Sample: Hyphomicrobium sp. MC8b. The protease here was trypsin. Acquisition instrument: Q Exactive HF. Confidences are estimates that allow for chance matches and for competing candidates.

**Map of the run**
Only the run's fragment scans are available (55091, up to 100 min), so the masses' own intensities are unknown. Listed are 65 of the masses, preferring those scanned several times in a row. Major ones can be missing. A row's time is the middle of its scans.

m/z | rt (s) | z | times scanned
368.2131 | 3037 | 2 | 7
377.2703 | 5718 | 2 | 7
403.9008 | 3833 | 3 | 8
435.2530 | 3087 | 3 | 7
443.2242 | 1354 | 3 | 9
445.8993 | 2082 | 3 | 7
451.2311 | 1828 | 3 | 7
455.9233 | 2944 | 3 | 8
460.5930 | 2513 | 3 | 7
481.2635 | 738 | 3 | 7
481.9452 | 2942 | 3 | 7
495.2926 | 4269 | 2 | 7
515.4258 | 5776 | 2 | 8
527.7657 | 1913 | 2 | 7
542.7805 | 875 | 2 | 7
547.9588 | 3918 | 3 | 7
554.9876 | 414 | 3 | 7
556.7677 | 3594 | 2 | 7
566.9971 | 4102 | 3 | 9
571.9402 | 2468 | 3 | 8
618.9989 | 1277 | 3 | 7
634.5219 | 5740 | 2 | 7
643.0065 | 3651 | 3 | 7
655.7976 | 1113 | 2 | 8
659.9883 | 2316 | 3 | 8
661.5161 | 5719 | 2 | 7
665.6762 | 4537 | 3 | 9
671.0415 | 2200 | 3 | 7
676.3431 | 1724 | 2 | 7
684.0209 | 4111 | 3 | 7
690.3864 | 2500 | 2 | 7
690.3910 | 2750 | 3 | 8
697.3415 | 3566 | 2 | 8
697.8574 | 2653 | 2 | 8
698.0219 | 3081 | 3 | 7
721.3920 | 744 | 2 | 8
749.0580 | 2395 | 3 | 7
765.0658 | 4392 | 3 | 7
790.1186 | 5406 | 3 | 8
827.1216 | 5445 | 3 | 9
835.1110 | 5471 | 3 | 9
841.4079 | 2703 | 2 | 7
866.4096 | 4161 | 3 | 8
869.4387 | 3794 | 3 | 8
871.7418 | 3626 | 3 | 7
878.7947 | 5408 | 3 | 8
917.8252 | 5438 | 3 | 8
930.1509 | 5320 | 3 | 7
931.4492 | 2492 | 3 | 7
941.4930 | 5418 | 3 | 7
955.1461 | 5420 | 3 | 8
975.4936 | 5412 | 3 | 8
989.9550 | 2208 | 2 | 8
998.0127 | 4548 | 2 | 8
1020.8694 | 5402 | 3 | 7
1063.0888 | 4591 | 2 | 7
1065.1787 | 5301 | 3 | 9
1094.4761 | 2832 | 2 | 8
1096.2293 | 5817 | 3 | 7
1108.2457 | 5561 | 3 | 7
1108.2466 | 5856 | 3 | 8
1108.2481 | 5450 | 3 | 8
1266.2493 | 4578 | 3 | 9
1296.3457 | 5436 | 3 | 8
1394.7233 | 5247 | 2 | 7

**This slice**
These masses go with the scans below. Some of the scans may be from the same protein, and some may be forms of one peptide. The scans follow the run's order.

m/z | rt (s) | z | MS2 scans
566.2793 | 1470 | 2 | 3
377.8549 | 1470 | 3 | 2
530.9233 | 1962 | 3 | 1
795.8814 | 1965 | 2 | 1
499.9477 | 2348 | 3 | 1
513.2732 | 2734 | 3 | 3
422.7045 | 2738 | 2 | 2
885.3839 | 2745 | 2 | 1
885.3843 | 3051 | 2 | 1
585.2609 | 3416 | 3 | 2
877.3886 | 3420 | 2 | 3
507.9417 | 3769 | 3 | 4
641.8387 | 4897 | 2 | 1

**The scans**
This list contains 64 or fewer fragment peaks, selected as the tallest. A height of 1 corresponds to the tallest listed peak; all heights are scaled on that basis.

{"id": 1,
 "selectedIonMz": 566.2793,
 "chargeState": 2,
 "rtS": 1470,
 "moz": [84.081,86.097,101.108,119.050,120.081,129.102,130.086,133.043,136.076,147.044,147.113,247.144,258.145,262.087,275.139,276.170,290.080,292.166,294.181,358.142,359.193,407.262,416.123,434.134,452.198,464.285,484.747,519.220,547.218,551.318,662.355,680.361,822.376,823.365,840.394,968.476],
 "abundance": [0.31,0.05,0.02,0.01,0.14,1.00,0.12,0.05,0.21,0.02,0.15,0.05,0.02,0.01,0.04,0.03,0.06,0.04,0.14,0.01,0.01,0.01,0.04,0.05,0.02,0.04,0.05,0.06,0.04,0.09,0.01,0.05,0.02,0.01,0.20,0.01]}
Labelled peaks:
- 129.102: y1-18
- 84.081: K-17 immonium
- 136.076: Y immonium
- 840.394: y7
- 147.113: y1
- 120.081: F immonium
- 294.181: y2
- 130.086: y1-17
- 551.318: y5
- 290.080: internal C(+57.02)E
- 680.361: y6
- 484.747: y8(2+)
- 86.097: L/I immonium
- 434.134: internal C(+57.02)ESG
- 133.043: C(cam) immonium
- 292.166: b2
- 464.285: y4
- 275.139: b2-17
- 276.170: y2-18
- 258.145: internal SGL
- 452.198: b3
- 822.376: y7-18
- 101.108: K immonium
- 662.355: y6-18
- 968.476: y8
- 823.365: y7-17
- 262.087: internal C(+57.02)E-28
- 407.262: y3
Peptide call: YKC(+57.02)ESGLFK [0.99]
From: Methylene-tetrahydromethanopterin dehydrogenase (SAMN04488557_3875, A0A1I7NW95, Hyphomicrobium facile)

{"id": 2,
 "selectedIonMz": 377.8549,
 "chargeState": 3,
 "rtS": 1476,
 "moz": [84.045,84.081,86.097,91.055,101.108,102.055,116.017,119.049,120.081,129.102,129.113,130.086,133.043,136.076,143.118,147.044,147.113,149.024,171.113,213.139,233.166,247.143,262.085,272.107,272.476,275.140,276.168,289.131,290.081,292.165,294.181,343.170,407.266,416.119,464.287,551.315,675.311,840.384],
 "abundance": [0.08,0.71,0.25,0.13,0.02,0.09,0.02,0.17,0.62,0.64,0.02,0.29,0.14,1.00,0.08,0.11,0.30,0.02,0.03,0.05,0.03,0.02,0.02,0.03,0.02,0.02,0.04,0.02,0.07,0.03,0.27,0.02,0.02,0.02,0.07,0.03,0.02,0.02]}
Same neutral mass as scan 1, at another charge and at about the same time. The peaks in common include scan 1's b2, y1, y2, y3, y4, y5 and y7.
Labelled peaks:
- 136.076: Y immonium
- 84.081: K-17 immonium
- 129.102: y1-18
- 120.081: F immonium
- 147.113: y1
- 130.086: y1-17
- 294.181: y2
- 86.097: L/I immonium
- 133.043: C(cam) immonium
- 102.055: E immonium
- 143.118: internal GL-28
- 84.045: E-18 immonium
- 464.287: y4
- 290.081: internal C(+57.02)E
- 276.168: y2-18
- 551.315: y5
- 171.113: internal GL
- 292.165: b2
- 289.131: internal KC(+57.02)
- 101.108: K immonium
- 840.384: y7
- 275.140: b2-17
- 262.085: internal C(+57.02)E-28
- 407.266: y3
Peptide call: YKC(+57.02)ESGLFK [0.99]
From: Methylene-tetrahydromethanopterin dehydrogenase (SAMN04488557_3875, A0A1I7NW95, Hyphomicrobium facile)

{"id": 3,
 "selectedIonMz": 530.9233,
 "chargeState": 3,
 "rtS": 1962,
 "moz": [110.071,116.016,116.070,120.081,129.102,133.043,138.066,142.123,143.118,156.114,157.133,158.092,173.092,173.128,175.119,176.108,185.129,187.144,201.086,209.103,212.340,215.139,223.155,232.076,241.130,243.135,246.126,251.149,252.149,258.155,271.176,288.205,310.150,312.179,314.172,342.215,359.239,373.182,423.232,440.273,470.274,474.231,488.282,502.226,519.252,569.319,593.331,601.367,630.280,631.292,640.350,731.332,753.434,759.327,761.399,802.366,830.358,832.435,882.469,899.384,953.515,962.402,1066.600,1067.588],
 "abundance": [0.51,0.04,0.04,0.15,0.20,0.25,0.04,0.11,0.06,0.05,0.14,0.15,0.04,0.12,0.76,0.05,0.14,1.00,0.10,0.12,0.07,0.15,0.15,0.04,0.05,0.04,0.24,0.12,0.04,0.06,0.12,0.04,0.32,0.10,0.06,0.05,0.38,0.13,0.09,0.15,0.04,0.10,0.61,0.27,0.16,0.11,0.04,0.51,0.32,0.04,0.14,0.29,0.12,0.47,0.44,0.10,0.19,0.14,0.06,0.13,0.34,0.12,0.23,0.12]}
Labelled peaks: none
Peptide call: unidentified

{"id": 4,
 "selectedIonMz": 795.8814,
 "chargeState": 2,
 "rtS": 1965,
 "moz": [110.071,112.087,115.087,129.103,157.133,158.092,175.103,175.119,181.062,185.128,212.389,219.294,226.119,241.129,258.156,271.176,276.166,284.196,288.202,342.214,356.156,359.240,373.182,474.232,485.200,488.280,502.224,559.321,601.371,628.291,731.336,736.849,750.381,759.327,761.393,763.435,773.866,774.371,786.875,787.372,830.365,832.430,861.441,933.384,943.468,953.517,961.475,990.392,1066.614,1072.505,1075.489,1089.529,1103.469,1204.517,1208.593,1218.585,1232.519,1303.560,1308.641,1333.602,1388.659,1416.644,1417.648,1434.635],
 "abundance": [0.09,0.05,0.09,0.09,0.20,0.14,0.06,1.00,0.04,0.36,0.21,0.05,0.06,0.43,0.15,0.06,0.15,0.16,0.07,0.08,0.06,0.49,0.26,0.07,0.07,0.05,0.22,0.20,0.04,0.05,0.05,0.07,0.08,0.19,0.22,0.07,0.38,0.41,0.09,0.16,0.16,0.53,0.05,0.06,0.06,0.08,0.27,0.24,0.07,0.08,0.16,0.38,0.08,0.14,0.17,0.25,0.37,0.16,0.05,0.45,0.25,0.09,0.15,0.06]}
Labelled peaks: none
Peptide call: no reliable match

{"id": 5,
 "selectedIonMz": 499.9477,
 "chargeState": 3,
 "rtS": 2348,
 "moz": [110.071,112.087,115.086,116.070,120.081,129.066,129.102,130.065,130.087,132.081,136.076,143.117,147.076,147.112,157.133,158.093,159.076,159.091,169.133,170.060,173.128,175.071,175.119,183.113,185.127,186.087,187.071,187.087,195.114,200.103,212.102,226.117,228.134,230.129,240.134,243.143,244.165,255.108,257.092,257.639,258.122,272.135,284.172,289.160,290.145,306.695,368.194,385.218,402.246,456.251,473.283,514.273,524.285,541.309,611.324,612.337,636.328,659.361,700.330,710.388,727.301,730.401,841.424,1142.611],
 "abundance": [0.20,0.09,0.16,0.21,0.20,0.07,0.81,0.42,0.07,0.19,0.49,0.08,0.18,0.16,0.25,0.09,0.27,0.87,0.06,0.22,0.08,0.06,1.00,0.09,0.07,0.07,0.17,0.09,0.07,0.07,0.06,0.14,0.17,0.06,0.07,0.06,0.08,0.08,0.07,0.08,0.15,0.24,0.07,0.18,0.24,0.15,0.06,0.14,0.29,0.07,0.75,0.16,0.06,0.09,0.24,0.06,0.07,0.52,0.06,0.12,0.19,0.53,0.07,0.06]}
Labelled peaks:
- 175.119: y1
- 159.091: W immonium
- 473.283: y4
- 730.401: y6
- 659.361: y5
- 402.246: y3
- 157.133: internal AL-28
- 272.135: y2-17
- 289.160: y2
- 228.134: b2
- 258.122: internal AW
- 385.218: y3-17
- 541.309: b5
- 158.093: y1-17
- 112.087: R-17 immonium
- 186.087: internal GQ
- 456.251: y4-17
- 841.424: y7-17
- 185.127: internal AL
- 200.103: internal QA
- 243.143: internal NK
- 1142.611: y10
- 524.285: b5-17
- 230.129: internal AW-28
Peptide call: LNKGQVQAWALNR [0.99]
From: Pyrroloquinoline-quinone synthase (pqqC, N0B6S0, Hyphomicrobium denitrificans)

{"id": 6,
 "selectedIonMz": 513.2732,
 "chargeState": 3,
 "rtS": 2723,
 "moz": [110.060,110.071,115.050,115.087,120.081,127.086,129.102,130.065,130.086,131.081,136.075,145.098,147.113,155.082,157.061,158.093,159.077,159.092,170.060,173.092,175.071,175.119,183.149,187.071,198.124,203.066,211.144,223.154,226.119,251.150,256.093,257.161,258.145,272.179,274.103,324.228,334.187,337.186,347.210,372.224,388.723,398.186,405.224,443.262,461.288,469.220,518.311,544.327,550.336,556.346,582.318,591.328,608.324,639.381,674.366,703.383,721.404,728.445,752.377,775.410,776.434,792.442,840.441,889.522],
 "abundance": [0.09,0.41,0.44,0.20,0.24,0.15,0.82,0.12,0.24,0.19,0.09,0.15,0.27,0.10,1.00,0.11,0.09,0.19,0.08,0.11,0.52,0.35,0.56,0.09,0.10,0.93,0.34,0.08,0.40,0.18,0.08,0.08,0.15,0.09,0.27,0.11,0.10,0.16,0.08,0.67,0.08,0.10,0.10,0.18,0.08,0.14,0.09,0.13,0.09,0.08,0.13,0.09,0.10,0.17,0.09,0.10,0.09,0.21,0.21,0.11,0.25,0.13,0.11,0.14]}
Labelled peaks:
- 203.066: b2
- 129.102: y1-18
- 372.224: y3
- 175.071: a2
- 110.071: H immonium
- 147.113: y1
- 274.103: b3
- 130.086: y1-17
- 443.262: y4
- 639.381: y6-64
- 258.145: y2-17
- 469.220: internal HM(+15.99)LA
- 889.522: y8-64
- 324.228: internal PIL
- 840.441: y7
- 608.324: internal PILHM(+15.99)
- 398.186: internal LHM(+15.99)
- 703.383: y6
- 721.404: internal PILHM(+15.99)L
- 556.346: y5
- 257.161: y2-18
- 461.288: internal PILH
- 256.093: b3-18
Peptide call: SDATPILHM(+15.99)LAPQK [0.99]
From: Methylene-tetrahydromethanopterin dehydrogenase (SAMN04488557_3875, A0A1I7NW95, Hyphomicrobium facile)

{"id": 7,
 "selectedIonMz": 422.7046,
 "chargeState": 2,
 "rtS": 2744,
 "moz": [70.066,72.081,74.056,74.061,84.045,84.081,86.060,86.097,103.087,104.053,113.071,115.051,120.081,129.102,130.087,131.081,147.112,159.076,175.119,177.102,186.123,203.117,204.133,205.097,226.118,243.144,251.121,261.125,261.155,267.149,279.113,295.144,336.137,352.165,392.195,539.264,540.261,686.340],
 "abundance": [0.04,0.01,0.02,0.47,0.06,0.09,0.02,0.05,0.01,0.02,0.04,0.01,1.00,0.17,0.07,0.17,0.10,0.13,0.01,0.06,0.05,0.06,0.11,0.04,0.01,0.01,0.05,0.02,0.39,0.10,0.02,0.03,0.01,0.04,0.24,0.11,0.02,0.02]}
Labelled peaks:
- 120.081: F immonium
- 74.061: a1
- 261.155: y3
- 392.195: y4
- 129.102: y1-18
- 131.081: a2
- 159.076: b2
- 539.264: y5
- 204.133: y2
- 267.149: internal FF-28
- 147.112: y1
- 84.081: K-17 immonium
- 130.087: y1-17
- 177.102: internal GF-28
- 186.123: y2-18
- 205.097: internal GF
- 352.165: internal GFF
- 295.144: internal FF
- 104.053: M immonium
- 686.340: y6
- 243.144: y3-18
- 115.051: internal GG
- 336.137: internal FMG
Peptide call: TGFFMGGK [0.99]
From: Methylene-tetrahydromethanopterin dehydrogenase (SAMN04488557_3875, A0A1I7NW95, Hyphomicrobium facile)

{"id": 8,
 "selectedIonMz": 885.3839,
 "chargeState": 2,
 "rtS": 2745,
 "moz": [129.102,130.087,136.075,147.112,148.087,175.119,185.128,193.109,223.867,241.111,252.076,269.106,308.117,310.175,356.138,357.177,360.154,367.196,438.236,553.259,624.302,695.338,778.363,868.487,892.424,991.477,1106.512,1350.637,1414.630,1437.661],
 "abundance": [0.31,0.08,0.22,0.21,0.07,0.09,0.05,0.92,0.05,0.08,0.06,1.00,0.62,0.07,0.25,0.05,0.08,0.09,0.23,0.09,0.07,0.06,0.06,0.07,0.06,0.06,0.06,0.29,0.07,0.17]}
Labelled peaks:
- 269.106: b2
- 129.102: y1-18
- 1350.637: y13-64
- 356.138: b3
- 438.236: y4
- 136.075: Y immonium
- 147.112: y1
- 1437.661: y14-64
- 367.196: y3
- 553.259: y5
- 130.087: y1-17
- 241.111: a2
- 360.154: internal PFD
- 310.175: y2
- 1414.630: y13
- 624.302: y6
- 695.338: y7
- 1106.512: y11-64
- 991.477: y10-64
Peptide call: HMSPFDVNM(+15.99)AADAGYK [0.99]
From: Methylene-tetrahydromethanopterin dehydrogenase (SAMN04488557_3875, A0A1I7NW95, Hyphomicrobium facile)

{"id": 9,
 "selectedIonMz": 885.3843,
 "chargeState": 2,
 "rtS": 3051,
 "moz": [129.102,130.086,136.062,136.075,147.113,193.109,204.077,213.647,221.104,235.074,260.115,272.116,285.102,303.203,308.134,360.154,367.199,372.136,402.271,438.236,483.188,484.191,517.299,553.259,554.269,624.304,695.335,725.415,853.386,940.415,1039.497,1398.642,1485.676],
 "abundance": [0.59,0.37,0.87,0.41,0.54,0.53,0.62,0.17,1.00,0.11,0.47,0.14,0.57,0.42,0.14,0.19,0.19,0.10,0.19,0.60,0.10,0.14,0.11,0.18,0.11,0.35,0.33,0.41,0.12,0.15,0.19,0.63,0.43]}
Same precursor as scan 8, but 5 min later. A modification may sit on another residue here, which would move the fragments between the two sites. The peaks in common include scan 8's y1, y3, y4, y5, y6 and y7.
Labelled peaks:
- 221.104: b2-64
- 1398.642: y13
- 438.236: y4
- 129.102: y1-18
- 285.102: b2
- 147.113: y1
- 1485.676: y14
- 136.075: Y immonium
- 130.086: y1-17
- 624.304: y6
- 695.335: y7
- 360.154: internal PFD
- 367.199: y3
- 1039.497: y10
- 553.259: y5
- 940.415: y9
- 308.134: b3-64
- 853.386: p-64(2+)
- 235.074: internal M(+15.99)S
- 372.136: b3
Peptide call: HM(+15.99)SPFDVNMAADAGYK [0.99]
From: Methylene-tetrahydromethanopterin dehydrogenase (SAMN04488557_3875, A0A1I7NW95, Hyphomicrobium facile)

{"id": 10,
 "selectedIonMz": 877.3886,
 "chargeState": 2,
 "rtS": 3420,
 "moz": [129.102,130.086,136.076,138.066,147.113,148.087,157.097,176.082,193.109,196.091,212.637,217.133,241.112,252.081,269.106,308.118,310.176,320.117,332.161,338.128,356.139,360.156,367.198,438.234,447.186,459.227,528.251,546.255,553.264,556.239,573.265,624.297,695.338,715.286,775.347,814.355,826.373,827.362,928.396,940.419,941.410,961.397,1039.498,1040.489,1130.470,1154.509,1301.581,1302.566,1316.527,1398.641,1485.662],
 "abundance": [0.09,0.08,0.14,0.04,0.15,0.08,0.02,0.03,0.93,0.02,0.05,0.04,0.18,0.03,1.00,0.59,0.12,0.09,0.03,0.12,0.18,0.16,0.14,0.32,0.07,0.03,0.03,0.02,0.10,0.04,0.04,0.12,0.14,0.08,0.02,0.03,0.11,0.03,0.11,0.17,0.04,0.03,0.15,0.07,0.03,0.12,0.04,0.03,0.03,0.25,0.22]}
Compared with scan 8, this peptide measures about 15.99 Da lighter. Recurring here: that scan's b3, y1, y2, y3, y4, y5, y6 and y7. Moved by the same mass: that scan's y13 to 1398.641.
Labelled peaks:
- 269.106: b2
- 438.234: y4
- 1398.641: y13
- 1485.662: y14
- 356.139: b3
- 241.112: a2
- 940.419: y9
- 360.156: internal PFD
- 147.113: y1
- 1039.498: y10
- 367.198: y3
- 695.338: y7
- 136.076: Y immonium
- 624.297: y6
- 1154.509: y11
- 310.176: y2
- 338.128: b3-18
- 826.373: y8
- 928.396: b8
- 553.264: y5
- 129.102: y1-18
- 130.086: y1-17
- 715.286: b6
- 447.186: internal SPFD
- 573.265: internal PFDVN
- 1301.581: y12
- 459.227: internal PFDV
- 332.161: internal SPF
- 1130.470: b10
- 814.355: b7
- 1316.527: b12
Peptide call: HMSPFDVNMAADAGYK [0.99]
From: Methylene-tetrahydromethanopterin dehydrogenase (SAMN04488557_3875, A0A1I7NW95, Hyphomicrobium facile)

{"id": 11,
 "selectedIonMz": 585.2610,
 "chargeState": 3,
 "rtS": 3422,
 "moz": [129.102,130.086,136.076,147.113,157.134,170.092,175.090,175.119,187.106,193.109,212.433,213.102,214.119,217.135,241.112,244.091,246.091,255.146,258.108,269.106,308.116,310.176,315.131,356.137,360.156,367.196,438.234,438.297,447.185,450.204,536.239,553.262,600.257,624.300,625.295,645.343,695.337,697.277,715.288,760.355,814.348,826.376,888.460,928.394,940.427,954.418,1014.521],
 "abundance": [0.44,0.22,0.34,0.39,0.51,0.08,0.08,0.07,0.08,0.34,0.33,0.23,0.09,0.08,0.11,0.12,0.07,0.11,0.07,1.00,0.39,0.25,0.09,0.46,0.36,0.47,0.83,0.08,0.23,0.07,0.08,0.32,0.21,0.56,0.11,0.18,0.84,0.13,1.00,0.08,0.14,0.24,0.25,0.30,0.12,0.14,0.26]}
The same neutral mass as scan 10, in a different charge state and at about the same time. The peaks in common include that scan's y2, y3, y4, y5, y6, y7, y8 and y9.
Labelled peaks:
- 269.106: b2
- 715.288: b6
- 695.337: y7
- 438.234: y4
- 624.300: y6
- 367.196: y3
- 356.137: b3
- 129.102: y1-18
- 147.113: y1
- 360.156: internal PFD
- 136.076: Y immonium
- 553.262: y5
- 928.394: b8
- 310.176: y2
- 826.376: y8
- 447.185: internal SPFD
- 130.086: y1-17
- 600.257: b5
- 814.348: b7
- 697.277: b6-18
- 244.091: internal DAG
- 940.427: y9
- 241.112: a2
- 315.131: internal ADAG
- 214.119: internal VN
- 536.239: y5-17
- 258.108: internal AAD
- 246.091: internal NM
Peptide call: HMSPFDVNMAADAGYK [0.99]
From: Methylene-tetrahydromethanopterin dehydrogenase (SAMN04488557_3875, A0A1I7NW95, Hyphomicrobium facile)

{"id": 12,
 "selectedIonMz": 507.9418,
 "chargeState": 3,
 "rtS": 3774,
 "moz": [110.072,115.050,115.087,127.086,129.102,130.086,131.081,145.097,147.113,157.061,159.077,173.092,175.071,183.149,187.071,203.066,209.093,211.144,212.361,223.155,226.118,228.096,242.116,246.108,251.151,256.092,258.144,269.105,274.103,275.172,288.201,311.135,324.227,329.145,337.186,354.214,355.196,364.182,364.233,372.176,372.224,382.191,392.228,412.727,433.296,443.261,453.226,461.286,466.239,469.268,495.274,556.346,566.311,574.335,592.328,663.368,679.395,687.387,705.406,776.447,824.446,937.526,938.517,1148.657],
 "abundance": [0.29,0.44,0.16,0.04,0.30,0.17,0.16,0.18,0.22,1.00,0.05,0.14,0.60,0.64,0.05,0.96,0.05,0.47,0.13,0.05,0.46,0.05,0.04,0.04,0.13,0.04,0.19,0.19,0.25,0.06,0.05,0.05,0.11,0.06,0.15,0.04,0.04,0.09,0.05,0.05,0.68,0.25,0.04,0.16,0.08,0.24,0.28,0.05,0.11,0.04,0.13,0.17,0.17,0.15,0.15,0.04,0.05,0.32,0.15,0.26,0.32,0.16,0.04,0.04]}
Compared with scan 6, the neutral mass is about 15.99 Da lighter. The peaks in common include that scan's b2, b3, y1, y3, y4 and y5. Shifted by that mass: scan 6's y6 to 687.387, y7 to 824.446.
Labelled peaks:
- 203.066: b2
- 372.224: y3
- 183.149: internal PI-28
- 175.071: a2
- 211.144: internal PI
- 226.118: internal PQ
- 824.446: y7
- 687.387: y6
- 129.102: y1-18
- 110.072: H immonium
- 453.226: internal HMLA
- 382.191: internal LHM
- 274.103: b3
- 443.261: y4
- 147.113: y1
- 269.105: internal HM
- 258.144: y2-17
- 145.097: internal AT-28
- 556.346: y5
- 130.086: y1-17
- 412.727: y7(2+)
- 937.526: y8
- 592.328: internal PILHM
- 705.406: internal PILHML
- 574.335: y10(2+)
- 173.092: internal AT
- 251.151: internal LH
- 495.274: internal ILHM
- 324.227: internal PIL
- 275.172: y2
- 364.233: internal ILH
- 187.071: internal DA
- 223.155: internal LH-28
- 461.286: internal PILH
- 159.077: internal DA-28
- 469.268: y8(2+)
- 354.214: y3-18
- 246.108: a3
- 355.196: y3-17
- 256.092: b3-18
Peptide call: SDATPILHMLAPQK [0.99]
From: Methylene-tetrahydromethanopterin dehydrogenase (SAMN04488557_3875, A0A1I7NW95, Hyphomicrobium facile)

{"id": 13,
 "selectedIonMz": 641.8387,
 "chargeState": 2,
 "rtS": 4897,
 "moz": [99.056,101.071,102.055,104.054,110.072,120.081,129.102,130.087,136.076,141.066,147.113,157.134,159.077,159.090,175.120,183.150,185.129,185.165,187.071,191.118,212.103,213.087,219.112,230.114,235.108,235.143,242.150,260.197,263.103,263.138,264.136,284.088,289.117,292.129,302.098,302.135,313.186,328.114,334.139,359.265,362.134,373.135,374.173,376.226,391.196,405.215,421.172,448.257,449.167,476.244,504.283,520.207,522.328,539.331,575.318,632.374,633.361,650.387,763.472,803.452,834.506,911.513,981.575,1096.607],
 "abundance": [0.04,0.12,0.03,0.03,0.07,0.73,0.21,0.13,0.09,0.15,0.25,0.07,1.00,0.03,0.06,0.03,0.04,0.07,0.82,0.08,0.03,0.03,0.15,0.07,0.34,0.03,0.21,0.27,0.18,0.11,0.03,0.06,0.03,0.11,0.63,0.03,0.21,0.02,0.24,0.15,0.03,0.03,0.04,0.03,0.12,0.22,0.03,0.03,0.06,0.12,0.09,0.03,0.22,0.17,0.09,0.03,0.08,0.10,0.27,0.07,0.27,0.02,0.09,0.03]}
Labelled peaks:
- 159.077: a2
- 187.071: b2
- 120.081: F immonium
- 302.098: b3
- 235.108: internal DF-28
- 260.197: y2
- 763.472: y6
- 834.506: y7
- 147.113: y1
- 334.139: internal ADF
- 129.102: y1-18
- 263.103: internal DF
- 219.112: internal FA
- 130.087: y1-17
- 391.196: internal LNY
- 650.387: y5
- 136.076: Y immonium
- 575.318: y10-18(2+)
- 981.575: y8
- 504.283: internal LNYI
- 633.361: y5-17
- 191.118: internal FA-28
- 157.134: internal AL-28
- 284.088: b3-18
- 449.167: b4
- 185.129: internal AL
- 1096.607: y9
- 421.172: a4
- 520.207: b5
Peptide call: DADFALNYILK [0.99]
From: Pyrroloquinoline-quinone synthase (pqqC, N0B6S0, Hyphomicrobium denitrificans)

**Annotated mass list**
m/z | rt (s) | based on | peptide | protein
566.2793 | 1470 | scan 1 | YKC(+57.02)ESGLFK | Methylene-tetrahydromethanopterin dehydrogenase (A0A1I7NW95)
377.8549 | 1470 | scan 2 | YKC(+57.02)ESGLFK | Methylene-tetrahydromethanopterin dehydrogenase (A0A1I7NW95)
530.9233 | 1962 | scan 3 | unknown | -
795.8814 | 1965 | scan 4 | unknown | -
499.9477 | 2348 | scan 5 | LNKGQVQAWALNR | pqqC
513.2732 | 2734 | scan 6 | SDATPILHM(+15.99)LAPQK | Methylene-tetrahydromethanopterin dehydrogenase (A0A1I7NW95)
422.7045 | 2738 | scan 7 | TGFFMGGK | Methylene-tetrahydromethanopterin dehydrogenase (A0A1I7NW95)
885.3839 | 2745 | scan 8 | HMSPFDVNM(+15.99)AADAGYK | Methylene-tetrahydromethanopterin dehydrogenase (A0A1I7NW95)
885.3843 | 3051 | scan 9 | HM(+15.99)SPFDVNMAADAGYK | Methylene-tetrahydromethanopterin dehydrogenase (A0A1I7NW95)
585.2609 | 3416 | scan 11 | HMSPFDVNMAADAGYK | Methylene-tetrahydromethanopterin dehydrogenase (A0A1I7NW95)
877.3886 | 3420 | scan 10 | HMSPFDVNMAADAGYK | Methylene-tetrahydromethanopterin dehydrogenase (A0A1I7NW95)
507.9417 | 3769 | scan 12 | SDATPILHMLAPQK | Methylene-tetrahydromethanopterin dehydrogenase (A0A1I7NW95)
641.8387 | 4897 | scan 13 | DADFALNYILK | pqqC

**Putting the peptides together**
- Scans 1, 2, 6, 7, 8, 9, 10, 11 and 12: 4 peptides of Methylene-tetrahydromethanopterin dehydrogenase (SAMN04488557_3875, A0A1I7NW95, Hyphomicrobium facile). These scans cover residues 2-31, 63-70 and 266-274 of its 301 residues.
- Scans 5 and 13: 2 peptides of Pyrroloquinoline-quinone synthase (pqqC, N0B6S0, Hyphomicrobium denitrificans). These scans cover residues 52-64 and 201-211 of its 258 residues.